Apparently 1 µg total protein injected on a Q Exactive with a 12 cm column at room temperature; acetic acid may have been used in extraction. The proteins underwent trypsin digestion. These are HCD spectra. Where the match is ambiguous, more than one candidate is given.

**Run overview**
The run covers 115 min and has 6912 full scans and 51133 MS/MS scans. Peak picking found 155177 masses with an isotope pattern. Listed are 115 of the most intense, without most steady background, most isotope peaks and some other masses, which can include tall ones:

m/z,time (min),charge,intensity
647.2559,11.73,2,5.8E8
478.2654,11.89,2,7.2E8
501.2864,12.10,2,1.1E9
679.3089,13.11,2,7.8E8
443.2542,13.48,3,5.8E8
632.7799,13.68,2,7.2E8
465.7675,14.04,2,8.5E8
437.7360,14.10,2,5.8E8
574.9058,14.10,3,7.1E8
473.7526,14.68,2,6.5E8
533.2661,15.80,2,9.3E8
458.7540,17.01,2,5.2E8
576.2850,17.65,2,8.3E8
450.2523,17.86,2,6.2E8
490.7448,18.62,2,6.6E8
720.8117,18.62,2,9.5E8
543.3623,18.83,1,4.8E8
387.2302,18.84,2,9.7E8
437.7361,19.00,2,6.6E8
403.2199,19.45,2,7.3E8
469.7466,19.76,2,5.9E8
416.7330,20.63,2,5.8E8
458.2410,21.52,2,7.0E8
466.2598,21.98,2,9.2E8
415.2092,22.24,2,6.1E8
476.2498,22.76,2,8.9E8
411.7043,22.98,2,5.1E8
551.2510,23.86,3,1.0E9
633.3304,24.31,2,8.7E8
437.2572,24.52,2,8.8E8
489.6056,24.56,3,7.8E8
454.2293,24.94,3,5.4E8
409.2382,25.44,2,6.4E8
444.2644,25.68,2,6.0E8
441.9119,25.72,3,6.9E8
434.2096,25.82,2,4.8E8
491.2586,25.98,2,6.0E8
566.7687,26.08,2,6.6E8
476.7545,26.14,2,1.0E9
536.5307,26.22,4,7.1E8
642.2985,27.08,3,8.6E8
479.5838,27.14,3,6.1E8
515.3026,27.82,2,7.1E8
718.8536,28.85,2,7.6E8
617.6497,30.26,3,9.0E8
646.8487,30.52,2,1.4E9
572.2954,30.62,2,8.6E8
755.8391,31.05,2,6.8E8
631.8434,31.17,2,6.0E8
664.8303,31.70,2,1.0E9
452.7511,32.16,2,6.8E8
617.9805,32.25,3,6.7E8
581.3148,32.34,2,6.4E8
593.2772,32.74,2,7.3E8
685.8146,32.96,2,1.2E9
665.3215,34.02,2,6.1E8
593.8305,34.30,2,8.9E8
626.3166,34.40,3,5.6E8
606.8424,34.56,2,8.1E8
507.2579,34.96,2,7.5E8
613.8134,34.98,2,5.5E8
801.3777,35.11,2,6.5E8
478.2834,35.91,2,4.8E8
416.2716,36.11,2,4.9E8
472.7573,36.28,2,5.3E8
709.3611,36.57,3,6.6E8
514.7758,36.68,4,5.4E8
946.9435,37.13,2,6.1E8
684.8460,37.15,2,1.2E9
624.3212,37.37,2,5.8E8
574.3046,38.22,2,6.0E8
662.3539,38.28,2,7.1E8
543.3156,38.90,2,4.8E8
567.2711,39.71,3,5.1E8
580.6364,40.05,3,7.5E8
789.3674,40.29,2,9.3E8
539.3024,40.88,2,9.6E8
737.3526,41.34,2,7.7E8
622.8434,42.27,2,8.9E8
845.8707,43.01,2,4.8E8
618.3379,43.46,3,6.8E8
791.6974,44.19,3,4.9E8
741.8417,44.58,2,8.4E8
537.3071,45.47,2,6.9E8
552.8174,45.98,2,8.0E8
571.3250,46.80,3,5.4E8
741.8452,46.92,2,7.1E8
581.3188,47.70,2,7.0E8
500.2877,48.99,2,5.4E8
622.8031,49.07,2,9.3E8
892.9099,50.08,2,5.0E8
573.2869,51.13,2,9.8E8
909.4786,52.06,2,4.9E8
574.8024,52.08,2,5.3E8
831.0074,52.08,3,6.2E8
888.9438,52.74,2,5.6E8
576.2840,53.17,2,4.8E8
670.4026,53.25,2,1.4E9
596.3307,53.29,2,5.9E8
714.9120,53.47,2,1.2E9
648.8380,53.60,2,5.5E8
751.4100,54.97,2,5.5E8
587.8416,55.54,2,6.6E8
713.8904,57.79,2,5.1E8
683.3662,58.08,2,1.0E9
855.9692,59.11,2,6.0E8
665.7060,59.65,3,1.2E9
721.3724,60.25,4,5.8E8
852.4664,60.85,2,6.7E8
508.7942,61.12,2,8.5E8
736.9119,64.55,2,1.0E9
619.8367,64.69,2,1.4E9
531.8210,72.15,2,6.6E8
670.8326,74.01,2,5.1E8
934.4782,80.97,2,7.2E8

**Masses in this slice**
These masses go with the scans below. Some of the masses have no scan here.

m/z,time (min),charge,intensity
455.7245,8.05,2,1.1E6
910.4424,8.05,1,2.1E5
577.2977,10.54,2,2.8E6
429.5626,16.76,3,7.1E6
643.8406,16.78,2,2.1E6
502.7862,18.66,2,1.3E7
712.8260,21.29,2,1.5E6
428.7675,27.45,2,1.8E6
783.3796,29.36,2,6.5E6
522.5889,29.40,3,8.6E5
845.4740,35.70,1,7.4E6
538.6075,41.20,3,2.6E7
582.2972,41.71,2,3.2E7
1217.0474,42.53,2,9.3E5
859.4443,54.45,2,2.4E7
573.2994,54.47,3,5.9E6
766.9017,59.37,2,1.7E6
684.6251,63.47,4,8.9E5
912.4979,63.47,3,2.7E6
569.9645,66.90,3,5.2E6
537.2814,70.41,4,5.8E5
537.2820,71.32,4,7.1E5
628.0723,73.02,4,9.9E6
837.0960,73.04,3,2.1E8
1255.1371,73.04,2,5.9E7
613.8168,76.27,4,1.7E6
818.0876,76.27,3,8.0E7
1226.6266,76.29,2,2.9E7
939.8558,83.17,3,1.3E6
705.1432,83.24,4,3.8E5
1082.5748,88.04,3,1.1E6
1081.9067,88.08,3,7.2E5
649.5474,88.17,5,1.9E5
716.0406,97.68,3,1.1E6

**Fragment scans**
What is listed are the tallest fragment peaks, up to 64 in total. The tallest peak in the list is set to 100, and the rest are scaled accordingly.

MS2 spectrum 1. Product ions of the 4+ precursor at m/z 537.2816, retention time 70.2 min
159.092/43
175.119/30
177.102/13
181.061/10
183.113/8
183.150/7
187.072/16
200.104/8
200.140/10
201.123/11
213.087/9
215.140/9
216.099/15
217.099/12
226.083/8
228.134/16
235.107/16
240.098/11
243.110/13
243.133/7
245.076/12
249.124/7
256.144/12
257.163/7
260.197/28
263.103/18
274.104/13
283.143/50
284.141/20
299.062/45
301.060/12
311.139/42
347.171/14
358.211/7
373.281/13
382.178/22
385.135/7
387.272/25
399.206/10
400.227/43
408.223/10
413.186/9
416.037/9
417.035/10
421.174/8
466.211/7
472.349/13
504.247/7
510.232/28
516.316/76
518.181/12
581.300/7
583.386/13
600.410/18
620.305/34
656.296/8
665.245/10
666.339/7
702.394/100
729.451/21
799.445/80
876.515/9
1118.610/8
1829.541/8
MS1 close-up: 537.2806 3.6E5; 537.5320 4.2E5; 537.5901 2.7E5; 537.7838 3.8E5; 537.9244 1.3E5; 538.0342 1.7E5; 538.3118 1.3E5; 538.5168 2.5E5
Interpretation: YFAQVGFSQQNFEQVILK (near certain, 99%)
Fragment assignments:
y2 260.197
a2 283.143
b2 311.139
int(FAQ) 347.171
y3 373.281
b3 382.178
y4 472.349
int(FEQV) 504.247
b4 510.232
y5-NH3 583.386
y5 600.410
y6 729.451
y7 876.515
y9 1118.610

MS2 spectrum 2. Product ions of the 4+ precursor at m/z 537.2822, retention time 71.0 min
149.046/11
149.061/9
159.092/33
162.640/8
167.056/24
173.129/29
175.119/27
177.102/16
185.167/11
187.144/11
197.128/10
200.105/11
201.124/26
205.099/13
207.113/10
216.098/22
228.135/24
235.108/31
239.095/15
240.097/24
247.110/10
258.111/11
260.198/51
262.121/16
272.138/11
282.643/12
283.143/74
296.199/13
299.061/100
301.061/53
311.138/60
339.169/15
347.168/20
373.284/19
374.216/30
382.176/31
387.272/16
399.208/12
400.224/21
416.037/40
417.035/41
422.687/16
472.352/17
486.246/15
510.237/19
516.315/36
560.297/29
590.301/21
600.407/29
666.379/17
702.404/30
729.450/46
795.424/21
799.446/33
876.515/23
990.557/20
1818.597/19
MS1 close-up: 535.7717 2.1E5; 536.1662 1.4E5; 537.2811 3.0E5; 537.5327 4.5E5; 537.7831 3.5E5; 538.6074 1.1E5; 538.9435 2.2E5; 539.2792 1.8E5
The same precursor as scan 1. Shared peaks include scan 1's b3, b4, y2, y3, y4, y5, y6 and y7.
Interpretation: YFAQVGFSQQNFEQVILK (near certain, 99%)
Fragment assignments:
y3++ 187.144
y2 260.198
a2 283.143
b2 311.138
y3 373.284
b3 382.176
y4 472.352
b4 510.237
y5 600.407
y6 729.450
y7 876.515
y8 990.557

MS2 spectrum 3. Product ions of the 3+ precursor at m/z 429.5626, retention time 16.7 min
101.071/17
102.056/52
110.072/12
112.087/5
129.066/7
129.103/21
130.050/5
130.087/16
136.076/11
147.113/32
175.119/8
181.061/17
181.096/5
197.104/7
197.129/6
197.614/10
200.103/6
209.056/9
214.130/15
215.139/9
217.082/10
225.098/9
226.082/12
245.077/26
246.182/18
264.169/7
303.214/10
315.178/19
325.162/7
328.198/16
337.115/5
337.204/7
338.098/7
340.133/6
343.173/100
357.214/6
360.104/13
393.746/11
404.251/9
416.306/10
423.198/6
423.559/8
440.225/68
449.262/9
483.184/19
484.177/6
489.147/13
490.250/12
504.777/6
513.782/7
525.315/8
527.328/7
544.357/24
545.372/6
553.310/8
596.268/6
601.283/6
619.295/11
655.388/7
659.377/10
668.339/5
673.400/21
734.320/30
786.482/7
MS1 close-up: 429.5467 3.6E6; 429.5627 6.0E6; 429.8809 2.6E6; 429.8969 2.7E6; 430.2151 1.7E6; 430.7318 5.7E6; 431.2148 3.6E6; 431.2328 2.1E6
Interpretation: QNEELEQIRK (near certain, 99%)
Fragment assignments:
a1 101.071
imm E 102.056
imm R-NH3 112.087
y1-H2O 129.103
y1-NH3 130.087
y1 147.113
b2-H2O 225.098
b2-NH3 226.082
y4-NH3++ 264.169
y2 303.214
y5-H2O++ 328.198
y5++ 337.204
y6++ 393.746
precursor-H2O+++ 423.559
y7-H2O++ 449.262
b4-H2O 483.184
y8-H2O++ 513.782
y4-NH3 527.328
y4 544.357
b5-H2O 596.268
y5-H2O 655.388
y5 673.400
y6 786.482

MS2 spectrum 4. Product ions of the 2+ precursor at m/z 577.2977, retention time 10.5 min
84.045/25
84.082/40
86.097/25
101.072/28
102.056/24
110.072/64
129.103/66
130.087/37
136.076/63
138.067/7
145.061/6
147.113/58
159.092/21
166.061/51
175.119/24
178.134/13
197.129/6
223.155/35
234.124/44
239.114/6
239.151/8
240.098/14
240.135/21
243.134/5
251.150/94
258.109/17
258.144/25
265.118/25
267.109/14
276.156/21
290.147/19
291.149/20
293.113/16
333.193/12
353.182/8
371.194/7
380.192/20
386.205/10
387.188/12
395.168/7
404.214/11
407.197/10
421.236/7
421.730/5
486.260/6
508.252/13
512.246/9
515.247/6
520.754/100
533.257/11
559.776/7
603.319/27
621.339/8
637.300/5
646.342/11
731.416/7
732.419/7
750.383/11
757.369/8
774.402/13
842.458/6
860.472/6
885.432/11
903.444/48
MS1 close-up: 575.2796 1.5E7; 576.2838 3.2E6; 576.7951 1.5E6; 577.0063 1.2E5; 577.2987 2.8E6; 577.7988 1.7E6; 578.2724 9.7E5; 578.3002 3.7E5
Interpretation: LHEQLEQEK (near certain, 99%)
Fragment assignments:
imm E-H2O 84.045
imm K-NH3 84.082
imm L/I 86.097
imm Q 101.072
imm E 102.056
imm H 110.072
y1-H2O 129.103
y1-NH3 130.087
y1 147.113
a2 223.155
int(HE-CO) 239.114
int(EQ-H2O) 240.098
int(LE) 243.134
b2 251.150
int(EQ) 258.109
y2-H2O 258.144
int(HE) 267.109
y2 276.156
int(EQL-H2O) 353.182
int(EQL) 371.194
b3 380.192
y3-H2O 386.205
y3-NH3 387.188
int(HEQ) 395.168
y3 404.214
b4 508.252
y8-NH3++ 512.246
y4-H2O 515.247
y8++ 520.754
y4 533.257
b5 621.339
y5 646.342
b6 750.383
y6-NH3 757.369
y6 774.402
y7-H2O 885.432
y7 903.444

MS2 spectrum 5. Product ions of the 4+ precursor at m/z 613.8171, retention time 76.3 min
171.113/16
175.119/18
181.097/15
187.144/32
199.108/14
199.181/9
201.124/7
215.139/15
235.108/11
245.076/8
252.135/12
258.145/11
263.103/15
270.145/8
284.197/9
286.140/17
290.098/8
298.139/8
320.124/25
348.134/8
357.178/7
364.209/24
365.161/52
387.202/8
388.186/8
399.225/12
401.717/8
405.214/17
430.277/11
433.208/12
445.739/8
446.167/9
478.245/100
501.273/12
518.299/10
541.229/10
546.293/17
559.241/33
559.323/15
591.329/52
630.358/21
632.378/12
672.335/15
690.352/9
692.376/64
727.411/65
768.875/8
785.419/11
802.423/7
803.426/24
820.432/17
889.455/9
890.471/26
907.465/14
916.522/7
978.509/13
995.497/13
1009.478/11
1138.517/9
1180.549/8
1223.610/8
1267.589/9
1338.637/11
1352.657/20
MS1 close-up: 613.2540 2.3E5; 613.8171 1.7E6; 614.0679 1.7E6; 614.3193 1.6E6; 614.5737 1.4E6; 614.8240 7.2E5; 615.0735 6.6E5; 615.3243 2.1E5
Interpretation: FDGLLLSGLPTASSDASQTLISCR (near certain, 99%)
Fragment assignments:
int(GL) 171.113
y1 175.119
int(PT-H2O) 181.097
int(TL-CO) 187.144
int(PT) 199.108
int(LS) 201.124
int(TL) 215.139
a2 235.108
int(PTA-H2O) 252.135
int(LSG) 258.145
b2 263.103
int(PTA) 270.145
int(GLL) 284.197
int(DGL) 286.140
int(SSD) 290.098
b3 320.124
y3-NH3 348.134
int(PTAS) 357.178
y3 365.161
int(ASQT) 388.186
int(DGLL) 399.225
y7-H2O++ 401.717
a4 405.214
b4 433.208
y4 478.245
a5 518.299
b5 546.293
y5 591.329
y6 692.376
y15++ 768.875
b8-H2O 785.419
y7-H2O 802.423
b8 803.426
y7 820.432
y8-H2O 889.455
y8 907.465
b9 916.522
y9 978.509
y11 1180.549
y12 1267.589
y13 1338.637

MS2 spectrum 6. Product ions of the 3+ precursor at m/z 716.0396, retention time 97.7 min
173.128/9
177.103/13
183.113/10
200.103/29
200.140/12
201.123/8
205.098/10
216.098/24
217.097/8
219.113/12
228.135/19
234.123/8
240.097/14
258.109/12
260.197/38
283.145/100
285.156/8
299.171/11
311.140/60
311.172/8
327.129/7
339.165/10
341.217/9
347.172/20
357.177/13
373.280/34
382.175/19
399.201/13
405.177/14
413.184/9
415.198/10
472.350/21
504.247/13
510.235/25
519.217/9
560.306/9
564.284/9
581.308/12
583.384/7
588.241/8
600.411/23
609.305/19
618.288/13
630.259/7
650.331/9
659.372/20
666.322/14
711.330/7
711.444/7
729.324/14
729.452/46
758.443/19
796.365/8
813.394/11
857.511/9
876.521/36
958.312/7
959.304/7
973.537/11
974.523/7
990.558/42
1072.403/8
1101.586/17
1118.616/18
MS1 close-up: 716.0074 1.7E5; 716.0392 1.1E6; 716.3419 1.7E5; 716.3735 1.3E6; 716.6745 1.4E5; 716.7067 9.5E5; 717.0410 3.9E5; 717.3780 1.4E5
The same neutral mass as scan 1, in a different charge state, but 27 min later. The peaks in common include scan 1's b4, y2, y3, y4, y5, y6, y7 and y9.
Interpretation: YFAQVGFSQQNFEQVILK (near certain, 99%)
Fragment assignments:
int(GF-CO) 177.103
int(AQ) 200.103
int(QV-CO) 200.140
int(GF) 205.098
int(SQ) 216.098
int(FA) 219.113
int(QV) 228.135
int(EQ-H2O) 240.097
int(EQ) 258.109
y2 260.197
a2 283.145
int(QVG) 285.156
int(AQV) 299.171
b2 311.140
int(EQV-H2O) 339.165
int(QVI) 341.217
int(FAQ) 347.172
int(EQV) 357.177
y3 373.280
b3 382.175
int(FEQ) 405.177
y4 472.350
int(FEQV) 504.247
b4 510.235
int(QNFE) 519.217
a5 581.308
y5-NH3 583.384
y5 600.411
b5 609.305
b6 666.322
y6-H2O 711.444
y6 729.452
b7-NH3 796.365
b7 813.394
y7 876.521
y8-NH3 973.537
y8 990.558
y9-NH3 1101.586
y9 1118.616

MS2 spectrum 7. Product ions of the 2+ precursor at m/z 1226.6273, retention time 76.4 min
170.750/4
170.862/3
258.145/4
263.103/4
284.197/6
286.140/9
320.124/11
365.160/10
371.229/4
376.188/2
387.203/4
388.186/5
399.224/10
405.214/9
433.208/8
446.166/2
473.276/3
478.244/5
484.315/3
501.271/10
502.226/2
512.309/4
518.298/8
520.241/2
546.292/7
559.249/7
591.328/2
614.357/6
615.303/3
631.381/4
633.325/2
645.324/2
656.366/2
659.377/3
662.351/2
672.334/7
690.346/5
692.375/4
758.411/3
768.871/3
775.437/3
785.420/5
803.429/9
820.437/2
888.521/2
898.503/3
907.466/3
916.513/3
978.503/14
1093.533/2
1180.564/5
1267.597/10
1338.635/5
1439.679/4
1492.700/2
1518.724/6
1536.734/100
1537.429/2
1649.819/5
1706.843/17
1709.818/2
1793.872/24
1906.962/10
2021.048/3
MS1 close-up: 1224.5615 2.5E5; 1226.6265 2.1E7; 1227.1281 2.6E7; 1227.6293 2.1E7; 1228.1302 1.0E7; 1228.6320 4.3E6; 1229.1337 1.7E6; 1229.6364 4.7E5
The same neutral mass as scan 5, in a different charge state and at about the same time. Recurring here: that scan's y6, y7, y8, y9, y11, y12, y13 and y15++.
Interpretation: FDGLLLSGLPTASSDASQTLISCR (near certain, 99%)
Fragment assignments:
int(LSG) 258.145
b2 263.103
int(GLL) 284.197
int(DGL) 286.140
b3 320.124
y3 365.160
int(LLSG) 371.229
int(ASQT) 388.186
int(DGLL) 399.224
a4 405.214
b4 433.208
y4 478.244
a5 518.298
b5 546.292
y5 591.328
a6 631.381
b6 659.377
y6 692.375
y15++ 768.871
a8 775.437
b8-H2O 785.420
b8 803.429
y7 820.437
a9 888.521
b9-H2O 898.503
y8 907.466
b9 916.513
y9 978.503
y10 1093.533
y11 1180.564
y12 1267.597
y13 1338.635
y14 1439.679
y15-H2O 1518.724
y15 1536.734
y16 1649.819
y17 1706.843
y18 1793.872
y19 1906.962

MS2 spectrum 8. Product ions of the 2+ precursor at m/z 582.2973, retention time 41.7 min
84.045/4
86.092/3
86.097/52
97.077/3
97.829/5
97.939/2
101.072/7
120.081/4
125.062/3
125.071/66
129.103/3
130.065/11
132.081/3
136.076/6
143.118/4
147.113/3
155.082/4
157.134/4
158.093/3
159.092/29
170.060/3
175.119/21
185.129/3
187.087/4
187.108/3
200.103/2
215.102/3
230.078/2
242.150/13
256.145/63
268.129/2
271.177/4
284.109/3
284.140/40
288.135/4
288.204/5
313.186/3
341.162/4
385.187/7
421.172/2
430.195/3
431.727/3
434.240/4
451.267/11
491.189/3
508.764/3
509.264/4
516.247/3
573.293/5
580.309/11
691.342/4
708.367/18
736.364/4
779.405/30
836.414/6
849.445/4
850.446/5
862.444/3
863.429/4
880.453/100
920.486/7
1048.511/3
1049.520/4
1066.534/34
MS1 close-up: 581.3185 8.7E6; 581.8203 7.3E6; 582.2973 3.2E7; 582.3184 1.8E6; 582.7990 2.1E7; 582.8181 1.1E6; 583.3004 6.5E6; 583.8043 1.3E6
Interpretation: PWTAQEYLR (near certain, 99%)
Fragment assignments:
imm E-H2O 84.045
imm L/I 86.097
imm Q 101.072
imm Y 136.076
y1-NH3 158.093
imm W 159.092
y1 175.119
int(AQ) 200.103
a2 256.145
y2-NH3 271.177
b2 284.140
int(WT) 288.135
y2 288.204
b3 385.187
int(QEY) 421.172
int(TAQE) 430.195
y7-H2O++ 431.727
y3-NH3 434.240
y3 451.267
precursor-H2O++ 573.293
y4 580.309
y5-NH3 691.342
y5 708.367
y6 779.405
y7-H2O 862.444
y7-NH3 863.429
y7 880.453
y8 1066.534

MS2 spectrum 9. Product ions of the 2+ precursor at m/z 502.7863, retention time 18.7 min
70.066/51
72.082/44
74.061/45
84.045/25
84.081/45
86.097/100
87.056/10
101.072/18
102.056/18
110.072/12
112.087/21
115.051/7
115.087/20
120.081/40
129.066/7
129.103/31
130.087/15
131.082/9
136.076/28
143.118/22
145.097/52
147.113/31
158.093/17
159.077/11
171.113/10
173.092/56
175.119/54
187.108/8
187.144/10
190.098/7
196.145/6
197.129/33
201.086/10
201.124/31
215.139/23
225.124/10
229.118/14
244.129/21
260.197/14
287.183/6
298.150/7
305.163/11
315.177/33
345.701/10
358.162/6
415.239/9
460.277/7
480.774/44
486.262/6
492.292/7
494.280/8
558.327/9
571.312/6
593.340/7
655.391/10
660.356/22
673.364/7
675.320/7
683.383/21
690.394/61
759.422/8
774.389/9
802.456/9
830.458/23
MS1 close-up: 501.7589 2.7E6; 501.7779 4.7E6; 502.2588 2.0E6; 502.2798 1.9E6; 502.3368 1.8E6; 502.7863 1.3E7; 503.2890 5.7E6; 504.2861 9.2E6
Interpretation: TGRPTGLFR (near certain, 99%)
Fragment assignments:
imm P 70.066
a1 74.061
imm L/I 86.097
imm R-NH3 112.087
imm F 120.081
a2 131.082
y1-NH3 158.093
b2 159.077
y1 175.119
a3 287.183
b3-NH3 298.150
y2-NH3 305.163
b3 315.177
y6++ 345.701
y7-NH3++ 415.239
y4 492.292
y5 593.340
a7 655.391
y6-NH3 673.364
b7 683.383
y6 690.394
a8 802.456
b8 830.458

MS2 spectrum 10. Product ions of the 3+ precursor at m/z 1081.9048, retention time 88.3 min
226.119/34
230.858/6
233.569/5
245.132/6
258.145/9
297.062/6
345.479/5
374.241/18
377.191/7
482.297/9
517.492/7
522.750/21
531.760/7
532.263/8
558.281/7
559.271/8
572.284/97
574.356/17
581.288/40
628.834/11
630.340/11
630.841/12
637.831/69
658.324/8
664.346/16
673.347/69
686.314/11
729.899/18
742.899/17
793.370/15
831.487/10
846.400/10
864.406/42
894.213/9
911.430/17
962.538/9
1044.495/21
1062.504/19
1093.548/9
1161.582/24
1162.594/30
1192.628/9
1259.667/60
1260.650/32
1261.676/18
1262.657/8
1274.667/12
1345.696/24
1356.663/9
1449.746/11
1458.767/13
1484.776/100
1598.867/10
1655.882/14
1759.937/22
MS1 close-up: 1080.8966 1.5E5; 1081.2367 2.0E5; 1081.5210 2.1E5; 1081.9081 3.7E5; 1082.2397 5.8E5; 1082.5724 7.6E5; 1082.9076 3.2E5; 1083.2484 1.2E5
Interpretation: HPALC[Carbamidomethyl]DVAPTVLAIMGLPQPAEMTGVSIVQK (very likely, 90%)
Fragment assignments:
int(PQ) 226.119
int(IM) 245.132
y2-NH3 258.145
y3 374.241
int(PTVLA) 482.297
b10-H2O++ 522.750
b10++ 531.760
b10++ M+1 532.263
b11-H2O++ 572.284
y5 574.356
b11++ 581.288
b12-H2O++ 628.834
y12++ 630.340
y12++ M+1 630.841
b12++ 637.831
b13-H2O++ 664.346
b13++ 673.347
b14++ 729.899
y14++ 742.899
b7 793.370
y8 831.487
b8-H2O 846.400
b8 864.406
y9 962.538
b10-H2O 1044.495
b10 1062.504
b11 1161.582
y11 1162.594
y12 1259.667
b12 1274.667
b13 1345.696
b14 1458.767
y14 1484.776
b17 1759.937

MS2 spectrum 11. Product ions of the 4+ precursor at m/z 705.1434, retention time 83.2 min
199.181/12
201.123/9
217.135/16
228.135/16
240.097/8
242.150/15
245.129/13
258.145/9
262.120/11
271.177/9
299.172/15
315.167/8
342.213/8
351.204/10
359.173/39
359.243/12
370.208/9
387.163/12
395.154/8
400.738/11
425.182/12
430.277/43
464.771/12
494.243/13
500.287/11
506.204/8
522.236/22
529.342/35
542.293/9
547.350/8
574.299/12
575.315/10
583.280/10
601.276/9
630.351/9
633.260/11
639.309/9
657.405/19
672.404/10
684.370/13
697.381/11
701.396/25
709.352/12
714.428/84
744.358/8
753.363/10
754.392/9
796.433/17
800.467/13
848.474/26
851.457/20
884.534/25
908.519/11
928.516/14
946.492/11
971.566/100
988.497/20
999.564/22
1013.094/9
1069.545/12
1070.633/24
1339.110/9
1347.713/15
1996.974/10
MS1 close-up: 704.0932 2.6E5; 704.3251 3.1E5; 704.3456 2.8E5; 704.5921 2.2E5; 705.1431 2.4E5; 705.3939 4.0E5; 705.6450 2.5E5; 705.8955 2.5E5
Interpretation: ILQQFAVQAVQPFNYVSGLGQVAALR (near certain, 99%)
Fragment assignments:
a2 199.181
int(PF-CO) 217.135
int(VQ) 228.135
int(LQ) 242.150
int(PF) 245.129
int(SGL) 258.145
int(FN) 262.120
y2-NH3 271.177
int(AVQ) 299.172
int(SGLG) 315.167
y3-NH3 342.213
int(PFN) 359.173
y3 359.243
int(LQQ) 370.208
int(FNY) 425.182
y4 430.277
int(PFNY) 522.236
y5 529.342
b5 630.351
y6 657.405
b6-NH3 684.370
b6 701.396
y7 714.428
y15++ 796.433
b7 800.467
y16-H2O++ 851.457
y9 884.534
b8 928.516
y10 971.566
b9 999.564
y11 1070.633

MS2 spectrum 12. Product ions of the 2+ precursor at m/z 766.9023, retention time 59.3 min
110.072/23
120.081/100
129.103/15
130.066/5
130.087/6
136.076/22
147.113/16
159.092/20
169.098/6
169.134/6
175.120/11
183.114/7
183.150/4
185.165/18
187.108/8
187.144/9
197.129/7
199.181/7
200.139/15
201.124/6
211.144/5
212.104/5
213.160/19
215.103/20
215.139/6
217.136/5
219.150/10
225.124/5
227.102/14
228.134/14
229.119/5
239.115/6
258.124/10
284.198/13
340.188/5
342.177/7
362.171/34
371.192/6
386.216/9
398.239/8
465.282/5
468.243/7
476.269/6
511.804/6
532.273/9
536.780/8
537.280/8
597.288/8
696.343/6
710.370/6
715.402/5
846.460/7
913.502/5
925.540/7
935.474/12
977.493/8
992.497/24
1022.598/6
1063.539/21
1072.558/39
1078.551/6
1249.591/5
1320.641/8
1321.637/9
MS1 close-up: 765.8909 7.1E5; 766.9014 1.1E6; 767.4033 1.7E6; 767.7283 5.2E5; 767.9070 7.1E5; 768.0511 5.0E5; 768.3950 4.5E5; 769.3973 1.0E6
Interpretation: VIAWAGPAAFYPNR (very likely, 90%)
Fragment assignments:
imm F 120.081
imm Y 136.076
imm W 159.092
int(PA) 169.098
y1 175.120
a2 185.165
int(PN) 212.104
b2 213.160
int(AW) 258.124
b3 284.198
y3 386.216
y8++ 468.243
y10++ 532.273
y5 696.343
y8 935.474
y9 992.497
y10 1063.539
y12 1320.641
y12 M+1 1321.637

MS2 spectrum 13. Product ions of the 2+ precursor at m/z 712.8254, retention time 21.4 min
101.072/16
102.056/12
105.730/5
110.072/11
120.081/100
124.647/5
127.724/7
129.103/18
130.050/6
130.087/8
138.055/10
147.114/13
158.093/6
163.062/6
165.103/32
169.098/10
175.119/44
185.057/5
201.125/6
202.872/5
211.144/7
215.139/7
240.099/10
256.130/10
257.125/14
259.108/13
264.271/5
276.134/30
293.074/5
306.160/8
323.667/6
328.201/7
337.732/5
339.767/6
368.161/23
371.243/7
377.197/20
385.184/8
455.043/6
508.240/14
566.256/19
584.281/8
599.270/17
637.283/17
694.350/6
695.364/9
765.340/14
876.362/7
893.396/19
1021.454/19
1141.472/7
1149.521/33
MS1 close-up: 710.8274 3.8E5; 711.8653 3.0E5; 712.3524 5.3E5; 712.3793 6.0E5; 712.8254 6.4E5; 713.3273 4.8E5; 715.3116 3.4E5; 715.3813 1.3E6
Interpretation: FQQQQQEMAMR (near certain, 99%)
Fragment assignments:
imm Q 101.072
imm E 102.056
imm F 120.081
y1-NH3 158.093
y1 175.119
int(QQ) 257.125
b2-NH3 259.108
b2 276.134
y2 306.160
y3 377.197
int(QQQ) 385.184
y4 508.240
y9-H2O++ 566.256
y5 637.283
y6 765.340
y7-NH3 876.362
y7 893.396
y8 1021.454
y9 1149.521

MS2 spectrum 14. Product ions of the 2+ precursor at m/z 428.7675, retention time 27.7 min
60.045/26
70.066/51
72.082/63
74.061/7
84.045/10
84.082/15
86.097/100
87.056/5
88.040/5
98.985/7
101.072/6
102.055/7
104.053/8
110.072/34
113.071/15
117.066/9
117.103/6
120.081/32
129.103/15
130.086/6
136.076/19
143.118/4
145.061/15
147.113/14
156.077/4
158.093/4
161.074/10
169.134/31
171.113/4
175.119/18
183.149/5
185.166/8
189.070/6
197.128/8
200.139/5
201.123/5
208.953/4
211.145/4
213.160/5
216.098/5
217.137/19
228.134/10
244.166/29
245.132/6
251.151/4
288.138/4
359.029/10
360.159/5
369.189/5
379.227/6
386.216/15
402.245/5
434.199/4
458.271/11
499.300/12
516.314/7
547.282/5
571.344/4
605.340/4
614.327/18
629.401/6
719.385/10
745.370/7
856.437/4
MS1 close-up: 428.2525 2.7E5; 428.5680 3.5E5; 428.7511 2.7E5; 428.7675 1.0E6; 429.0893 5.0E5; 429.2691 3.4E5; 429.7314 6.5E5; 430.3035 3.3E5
Interpretation: NLLAINAK (very likely, 90%)
Fragment assignments:
imm K-NH3 84.082
imm L/I 86.097
a1 87.056
y1-H2O 129.103
y1-NH3 130.086
y1 147.113
a2 200.139
y2-NH3 201.123
b2 228.134
y5 516.314
y6 629.401
Likely interfering peptide: LMDIPNR, charge 2, m/z 429.73; its peaks: y1 175.119, b2 245.132, b3 360.159, y3 386.216, y4 499.300, y5 614.327, y6 745.370

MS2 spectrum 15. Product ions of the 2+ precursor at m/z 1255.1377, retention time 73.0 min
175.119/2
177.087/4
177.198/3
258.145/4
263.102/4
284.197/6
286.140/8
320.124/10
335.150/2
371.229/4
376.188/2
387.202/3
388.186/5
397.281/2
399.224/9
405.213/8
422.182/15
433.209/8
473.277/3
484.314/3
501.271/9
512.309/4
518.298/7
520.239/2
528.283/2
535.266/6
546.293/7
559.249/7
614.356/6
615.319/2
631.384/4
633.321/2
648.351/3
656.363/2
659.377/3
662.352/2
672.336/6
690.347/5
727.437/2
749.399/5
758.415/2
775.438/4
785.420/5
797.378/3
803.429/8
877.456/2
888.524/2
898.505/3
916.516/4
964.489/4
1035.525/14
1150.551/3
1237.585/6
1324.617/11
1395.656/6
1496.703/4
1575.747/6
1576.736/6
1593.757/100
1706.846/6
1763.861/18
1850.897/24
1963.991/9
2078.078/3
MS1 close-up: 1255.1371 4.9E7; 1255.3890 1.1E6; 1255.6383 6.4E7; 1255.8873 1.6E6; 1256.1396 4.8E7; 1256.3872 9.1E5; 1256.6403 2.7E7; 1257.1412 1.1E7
Relative to scan 7, the neutral mass is about 57.02 Da heavier. Recurring here: scan 7's b2, b3, b4, b5, b6, b8 and b9. Moved by the same mass: that scan's y3 to 422.182, y4 to 535.266, y5 to 648.351, y6 to 749.399, y7 to 877.456.
Interpretation: FDGLLLSGLPTASSDASQTLISC[Carbamidomethyl]R (near certain, 99%)
Fragment assignments:
y1 175.119
int(LSG) 258.145
b2 263.102
int(GLL) 284.197
int(DGL) 286.140
b3 320.124
y2 335.150
int(LLSG) 371.229
int(ASQT) 388.186
int(GLLL) 397.281
int(DGLL) 399.224
a4 405.213
y3 422.182
b4 433.209
a5 518.298
b5-H2O 528.283
y4 535.266
b5 546.293
a6 631.384
y5 648.351
b6 659.377
y6 749.399
a8 775.438
b8-H2O 785.420
y15++ 797.378
b8 803.429
y7 877.456
a9 888.524
b9-H2O 898.505
b9 916.516
y8 964.489
y9 1035.525
y10 1150.551
y11 1237.585
y12 1324.617
y13 1395.656
y14 1496.703
y15-H2O 1575.747
y15-NH3 1576.736
y15 1593.757
y16 1706.846
y17 1763.861
y18 1850.897
y19 1963.991

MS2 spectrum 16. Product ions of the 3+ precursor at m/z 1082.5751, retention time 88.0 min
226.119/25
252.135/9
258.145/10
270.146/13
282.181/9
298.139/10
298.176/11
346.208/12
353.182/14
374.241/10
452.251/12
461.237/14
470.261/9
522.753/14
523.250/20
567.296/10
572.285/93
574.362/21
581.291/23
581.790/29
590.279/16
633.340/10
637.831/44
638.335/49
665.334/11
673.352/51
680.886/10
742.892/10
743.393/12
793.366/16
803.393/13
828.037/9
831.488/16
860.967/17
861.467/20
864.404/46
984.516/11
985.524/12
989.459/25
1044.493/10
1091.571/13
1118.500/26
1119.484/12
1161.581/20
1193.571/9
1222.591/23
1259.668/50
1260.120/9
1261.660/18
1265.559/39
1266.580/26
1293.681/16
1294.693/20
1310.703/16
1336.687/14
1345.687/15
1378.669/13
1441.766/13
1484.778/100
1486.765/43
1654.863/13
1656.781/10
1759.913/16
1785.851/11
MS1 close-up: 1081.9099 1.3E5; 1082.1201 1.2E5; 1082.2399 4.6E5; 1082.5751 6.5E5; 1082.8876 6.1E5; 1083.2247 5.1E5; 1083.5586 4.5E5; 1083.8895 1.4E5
Interpretation: HPALC[Carbamidomethyl]DVAPTVLAIMGLPQPAEMTGVSIVQK selected as M+2 (very likely, 90%)
Fragment assignments:
int(PQ) 226.119
int(APT-H2O) 252.135
y2-NH3 258.145
int(APT) 270.146
int(PAL) 282.181
int(PAE) 298.139
int(PTV) 298.176
y3 374.241
b10-H2O++ 522.753
int(PQPAE) 523.250
b11-H2O++ 572.285
y5 574.362
b11++ 581.291
b11++ M+1 581.790
b12++ 637.831
b12++ M+1 638.335
b13++ 673.352
y14++ 742.892
y14++ M+1 743.393
b7 793.366
y8 831.488
b8 864.404
b19-NH3++ 984.516
y19++ 985.524
b10-H2O 1044.493
y10 1091.571
b11 1161.581
y12 1259.668
b13 1345.687
y14 1484.778
y16 1654.863
b17 1759.913

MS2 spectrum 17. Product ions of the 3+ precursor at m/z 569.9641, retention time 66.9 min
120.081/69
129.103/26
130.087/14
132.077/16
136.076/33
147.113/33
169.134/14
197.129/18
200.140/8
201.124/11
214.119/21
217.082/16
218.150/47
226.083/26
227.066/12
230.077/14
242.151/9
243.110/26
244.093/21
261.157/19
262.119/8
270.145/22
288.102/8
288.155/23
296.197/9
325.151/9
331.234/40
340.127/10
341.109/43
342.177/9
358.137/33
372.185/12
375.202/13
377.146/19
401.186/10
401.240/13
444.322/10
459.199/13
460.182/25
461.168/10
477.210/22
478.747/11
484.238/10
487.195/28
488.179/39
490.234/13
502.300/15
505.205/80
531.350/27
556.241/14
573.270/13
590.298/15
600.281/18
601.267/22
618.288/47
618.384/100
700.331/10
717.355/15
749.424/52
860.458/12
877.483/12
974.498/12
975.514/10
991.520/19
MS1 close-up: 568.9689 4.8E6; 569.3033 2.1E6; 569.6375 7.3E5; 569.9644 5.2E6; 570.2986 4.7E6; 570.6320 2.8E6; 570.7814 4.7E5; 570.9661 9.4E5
Interpretation: QDNFIVNQMSSIIAK (near certain, 99%)
Fragment assignments:
imm F 120.081
y1-H2O 129.103
y1-NH3 130.087
y1 147.113
y2-H2O 200.140
y2-NH3 201.124
int(VN) 214.119
y2 218.150
b2-H2O 226.083
b2-NH3 227.066
int(DN) 230.077
int(NQ) 243.110
b2 244.093
int(NF) 262.119
int(SSI-H2O) 270.145
int(SSI) 288.155
y3 331.234
b3-H2O 340.127
b3-NH3 341.109
int(VNQ) 342.177
b3 358.137
int(NFI) 375.202
int(DNF) 377.146
int(SSII) 401.240
y4 444.322
a4 477.210
b4-H2O 487.195
b4-NH3 488.179
int(DNFI) 490.234
b4 505.205
y5 531.350
a5 590.298
b5-H2O 600.281
b5-NH3 601.267
b5 618.288
y6 618.384
b6-NH3 700.331
b6 717.355
y7 749.424
y8-NH3 860.458
y8 877.483
y9-NH3 974.498
y9 991.520

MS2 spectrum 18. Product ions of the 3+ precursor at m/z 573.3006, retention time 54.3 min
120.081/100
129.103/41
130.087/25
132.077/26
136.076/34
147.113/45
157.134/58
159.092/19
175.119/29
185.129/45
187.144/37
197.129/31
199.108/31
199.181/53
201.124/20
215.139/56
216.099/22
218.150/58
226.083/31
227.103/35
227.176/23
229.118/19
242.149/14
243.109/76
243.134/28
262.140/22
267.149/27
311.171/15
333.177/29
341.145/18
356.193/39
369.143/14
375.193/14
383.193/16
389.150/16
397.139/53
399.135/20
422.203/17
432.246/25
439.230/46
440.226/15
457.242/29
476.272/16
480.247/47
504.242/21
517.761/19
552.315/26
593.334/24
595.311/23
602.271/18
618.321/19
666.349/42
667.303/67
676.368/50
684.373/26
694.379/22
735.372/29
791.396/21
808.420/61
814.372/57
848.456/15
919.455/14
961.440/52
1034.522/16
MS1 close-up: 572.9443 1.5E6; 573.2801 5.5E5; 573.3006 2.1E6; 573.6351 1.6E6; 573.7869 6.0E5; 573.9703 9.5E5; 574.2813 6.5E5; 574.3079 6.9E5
Interpretation: NQLTINPENTIFDAK (near certain, 99%)
Fragment assignments:
imm F 120.081
y1-H2O 129.103
y1-NH3 130.087
y1 147.113
int(LT-CO) 187.144
int(LT-H2O) 197.129
int(PE-CO) 199.108
y2-NH3 201.124
int(LT) 215.139
int(NT) 216.099
y2 218.150
b2-NH3 226.083
int(PE) 227.103
int(QL) 242.149
b2 243.109
y3 333.177
int(NPE) 341.145
b3 356.193
b4-H2O 439.230
b4 457.242
y4 480.247
y9++ 517.761
b5-H2O 552.315
y5 593.334
b6-H2O 666.349
y6-H2O 676.368
b6 684.373
y6 694.379
y7-NH3 791.396
y7 808.420
y8-H2O 919.455
y9 1034.522
Likely interfering peptide: ALFFYEAER, charge 2, m/z 573.29; its peaks: y1 175.119, b2 185.129, y4 504.242, y5 667.303, y6 814.372, y7 961.440

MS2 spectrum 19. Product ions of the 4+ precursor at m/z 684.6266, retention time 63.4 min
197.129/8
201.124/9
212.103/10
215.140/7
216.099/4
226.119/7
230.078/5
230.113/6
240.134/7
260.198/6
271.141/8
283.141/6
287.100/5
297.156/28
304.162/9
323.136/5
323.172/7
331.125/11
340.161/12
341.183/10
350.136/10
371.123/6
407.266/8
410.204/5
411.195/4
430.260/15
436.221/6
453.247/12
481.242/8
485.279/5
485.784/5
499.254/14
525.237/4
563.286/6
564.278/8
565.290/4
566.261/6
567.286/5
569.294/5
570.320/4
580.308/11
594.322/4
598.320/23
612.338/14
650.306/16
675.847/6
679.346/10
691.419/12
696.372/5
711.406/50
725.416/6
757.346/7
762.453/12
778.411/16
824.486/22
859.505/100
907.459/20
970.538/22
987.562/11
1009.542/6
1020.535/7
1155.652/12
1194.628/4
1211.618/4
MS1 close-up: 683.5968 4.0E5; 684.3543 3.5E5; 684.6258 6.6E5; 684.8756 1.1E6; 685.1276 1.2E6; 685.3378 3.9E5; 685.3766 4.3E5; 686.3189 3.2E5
Interpretation: VPAATSAIITNDGVGVNPAQPAGNIFLK (very likely, 90%)
Fragment assignments:
b2 197.129
int(NP) 212.103
int(IT) 215.140
int(TN) 216.099
int(QP) 226.119
int(ND) 230.078
int(PAA) 240.134
y2 260.198
int(GVN) 271.141
int(NPA) 283.141
int(NDG) 287.100
int(PAQ) 297.156
int(TND) 331.125
int(PAGN) 340.161
int(PAAT) 341.183
y3 407.266
y8++ 430.260
int(PAGNI) 453.247
int(PAATSA) 499.254
b7-H2O 580.308
b7 598.320
y6 691.419
b8 711.406
y7 762.453
b9 824.486
y8 859.505
y9-NH3 970.538
y9 987.562
y11 1155.652
b13 1211.618

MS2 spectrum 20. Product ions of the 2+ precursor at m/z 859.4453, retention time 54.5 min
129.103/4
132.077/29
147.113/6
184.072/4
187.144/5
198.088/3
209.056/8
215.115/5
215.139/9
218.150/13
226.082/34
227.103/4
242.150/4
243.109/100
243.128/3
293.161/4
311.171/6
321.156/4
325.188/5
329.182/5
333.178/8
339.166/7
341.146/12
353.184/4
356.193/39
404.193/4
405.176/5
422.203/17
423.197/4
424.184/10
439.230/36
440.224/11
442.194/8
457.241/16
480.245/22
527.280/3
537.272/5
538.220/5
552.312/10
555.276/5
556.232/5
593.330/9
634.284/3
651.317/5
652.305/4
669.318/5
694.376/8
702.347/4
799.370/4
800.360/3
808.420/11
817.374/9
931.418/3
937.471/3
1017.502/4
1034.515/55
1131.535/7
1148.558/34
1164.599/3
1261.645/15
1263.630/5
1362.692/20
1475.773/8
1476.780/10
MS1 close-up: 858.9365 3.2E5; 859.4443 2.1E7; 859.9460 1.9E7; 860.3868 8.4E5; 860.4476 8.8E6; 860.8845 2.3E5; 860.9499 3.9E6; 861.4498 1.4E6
The same neutral mass as scan 18, in a different charge state and at about the same time. Shared peaks include that scan's y1, y2, y3, y4, y5, y6, y7 and y9.
Interpretation: NQLTINPENTIFDAK (near certain, 99%)
Fragment assignments:
y1-H2O 129.103
y1 147.113
int(LT-CO) 187.144
a2 215.115
int(LT) 215.139
y2 218.150
b2-NH3 226.082
int(PE) 227.103
int(QL) 242.150
b2 243.109
int(TIN-H2O) 311.171
int(INP) 325.188
int(TIN) 329.182
y3 333.178
b3-NH3 339.166
int(NPE) 341.146
b3 356.193
b4-H2O 439.230
int(PENT) 442.194
b4 457.241
y4 480.245
b5-H2O 552.312
int(PENTI) 555.276
y5 593.330
y6 694.376
int(PENTIF) 702.347
y7 808.420
y8 937.471
y9 1034.515
y10-NH3 1131.535
y10 1148.558
y11 1261.645
y12 1362.692
y13 1475.773
y13 M+1 1476.780

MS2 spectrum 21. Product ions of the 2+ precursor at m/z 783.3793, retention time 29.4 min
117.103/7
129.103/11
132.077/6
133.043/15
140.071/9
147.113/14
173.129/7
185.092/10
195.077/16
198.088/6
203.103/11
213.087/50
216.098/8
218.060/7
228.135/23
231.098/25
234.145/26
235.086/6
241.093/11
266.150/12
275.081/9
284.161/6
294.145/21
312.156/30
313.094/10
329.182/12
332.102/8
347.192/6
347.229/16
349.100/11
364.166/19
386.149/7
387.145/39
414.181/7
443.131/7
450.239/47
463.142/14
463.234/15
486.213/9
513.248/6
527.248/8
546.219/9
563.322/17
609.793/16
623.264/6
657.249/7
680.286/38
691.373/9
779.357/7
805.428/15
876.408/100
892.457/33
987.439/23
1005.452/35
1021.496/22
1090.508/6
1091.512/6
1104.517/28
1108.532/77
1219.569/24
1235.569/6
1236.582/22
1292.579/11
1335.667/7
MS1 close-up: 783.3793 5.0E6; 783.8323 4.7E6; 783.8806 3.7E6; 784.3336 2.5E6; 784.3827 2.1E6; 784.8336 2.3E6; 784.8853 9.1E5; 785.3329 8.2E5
Interpretation: ETVQSESNQICLSK (near certain, 99%)
Fragment assignments:
y1-H2O 129.103
y1 147.113
int(QS-H2O) 198.088
a2 203.103
b2-H2O 213.087
int(QS) 216.098
int(VQ) 228.135
b2 231.098
y2 234.145
b3-H2O 312.156
int(TVQ) 329.182
y3 347.229
y4 450.239
b5-H2O 527.248
y5 563.322
y11-H2O++ 609.793
y7 805.428
y8 892.457
y9 1021.496
y10-NH3 1091.512
y10 1108.532
y11-NH3 1219.569
y11 1236.582
y12 1335.667

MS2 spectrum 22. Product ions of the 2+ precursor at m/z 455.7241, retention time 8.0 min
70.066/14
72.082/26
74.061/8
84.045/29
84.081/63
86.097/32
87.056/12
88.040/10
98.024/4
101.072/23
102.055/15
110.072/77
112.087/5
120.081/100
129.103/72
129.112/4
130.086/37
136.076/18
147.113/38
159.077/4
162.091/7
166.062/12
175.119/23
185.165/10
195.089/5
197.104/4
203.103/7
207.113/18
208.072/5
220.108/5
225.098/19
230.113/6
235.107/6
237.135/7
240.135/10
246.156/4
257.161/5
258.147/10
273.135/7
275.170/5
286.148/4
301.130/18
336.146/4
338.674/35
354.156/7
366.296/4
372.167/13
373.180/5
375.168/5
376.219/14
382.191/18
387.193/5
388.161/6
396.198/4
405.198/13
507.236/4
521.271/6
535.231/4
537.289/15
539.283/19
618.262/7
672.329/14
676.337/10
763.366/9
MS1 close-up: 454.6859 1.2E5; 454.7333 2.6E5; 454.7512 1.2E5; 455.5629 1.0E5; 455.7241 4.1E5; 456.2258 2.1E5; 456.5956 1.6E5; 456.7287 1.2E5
Interpretation: FSHYTQK (near certain, 99%)
Fragment assignments:
imm T 74.061
imm Q-NH3 84.045
imm K-NH3 84.081
imm Q 101.072
imm H 110.072
imm F 120.081
y1-H2O 129.103
y1-NH3 130.086
imm Y 136.076
y1 147.113
int(SH-CO) 197.104
a2 207.113
int(SH) 225.098
int(TQ) 230.113
b2 235.107
y2-H2O 257.161
y2-NH3 258.147
int(HY-CO) 273.135
y2 275.170
int(HY) 301.130
y5++ 338.674
b3-H2O 354.156
b3 372.167
y6-H2O++ 373.180
y3 376.219
y6++ 382.191
int(SHY) 388.161
a4 507.236
y4-H2O 521.271
b4 535.231
y4 539.283
b5-H2O 618.262
y5 676.337
y6 763.366

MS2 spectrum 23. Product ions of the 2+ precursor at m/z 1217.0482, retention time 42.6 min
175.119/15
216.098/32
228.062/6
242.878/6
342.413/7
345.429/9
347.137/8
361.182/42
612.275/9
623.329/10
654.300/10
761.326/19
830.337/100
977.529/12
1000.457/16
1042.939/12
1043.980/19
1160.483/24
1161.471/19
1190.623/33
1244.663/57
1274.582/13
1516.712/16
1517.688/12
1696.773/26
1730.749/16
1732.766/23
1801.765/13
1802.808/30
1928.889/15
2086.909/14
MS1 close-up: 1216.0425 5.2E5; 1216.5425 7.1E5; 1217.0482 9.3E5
Interpretation: unassigned

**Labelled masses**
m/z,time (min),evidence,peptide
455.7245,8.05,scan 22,FSHYTQK
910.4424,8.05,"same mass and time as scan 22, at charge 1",FSHYTQK
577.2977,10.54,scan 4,LHEQLEQEK
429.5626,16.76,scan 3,QNEELEQIRK
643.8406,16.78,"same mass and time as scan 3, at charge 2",QNEELEQIRK
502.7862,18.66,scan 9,TGRPTGLFR
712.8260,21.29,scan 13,FQQQQQEMAMR
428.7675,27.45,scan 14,NLLAINAK
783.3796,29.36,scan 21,ETVQSESNQICLSK
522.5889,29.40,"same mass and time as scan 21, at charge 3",ETVQSESNQICLSK
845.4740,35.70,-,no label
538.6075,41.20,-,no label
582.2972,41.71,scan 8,PWTAQEYLR
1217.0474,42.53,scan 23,no label
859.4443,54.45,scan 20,NQLTINPENTIFDAK
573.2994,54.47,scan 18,NQLTINPENTIFDAK
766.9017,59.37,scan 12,VIAWAGPAAFYPNR
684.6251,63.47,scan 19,VPAATSAIITNDGVGVNPAQPAGNIFLK
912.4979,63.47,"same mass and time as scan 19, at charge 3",VPAATSAIITNDGVGVNPAQPAGNIFLK
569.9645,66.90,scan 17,QDNFIVNQMSSIIAK
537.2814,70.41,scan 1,YFAQVGFSQQNFEQVILK
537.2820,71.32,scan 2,YFAQVGFSQQNFEQVILK
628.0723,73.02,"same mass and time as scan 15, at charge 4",FDGLLLSGLPTASSDASQTLISC[Carbamidomethyl]R
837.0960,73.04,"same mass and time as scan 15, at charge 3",FDGLLLSGLPTASSDASQTLISC[Carbamidomethyl]R
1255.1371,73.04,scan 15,FDGLLLSGLPTASSDASQTLISC[Carbamidomethyl]R
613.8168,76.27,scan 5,FDGLLLSGLPTASSDASQTLISCR
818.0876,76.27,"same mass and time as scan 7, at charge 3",FDGLLLSGLPTASSDASQTLISCR
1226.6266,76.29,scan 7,FDGLLLSGLPTASSDASQTLISCR
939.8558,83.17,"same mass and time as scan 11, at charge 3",ILQQFAVQAVQPFNYVSGLGQVAALR
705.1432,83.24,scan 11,ILQQFAVQAVQPFNYVSGLGQVAALR
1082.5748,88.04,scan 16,HPALC[Carbamidomethyl]DVAPTVLAIMGLPQPAEMTGVSIVQK selected as M+2
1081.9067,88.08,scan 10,HPALC[Carbamidomethyl]DVAPTVLAIMGLPQPAEMTGVSIVQK
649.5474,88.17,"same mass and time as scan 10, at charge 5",HPALC[Carbamidomethyl]DVAPTVLAIMGLPQPAEMTGVSIVQK
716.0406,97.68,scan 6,YFAQVGFSQQNFEQVILK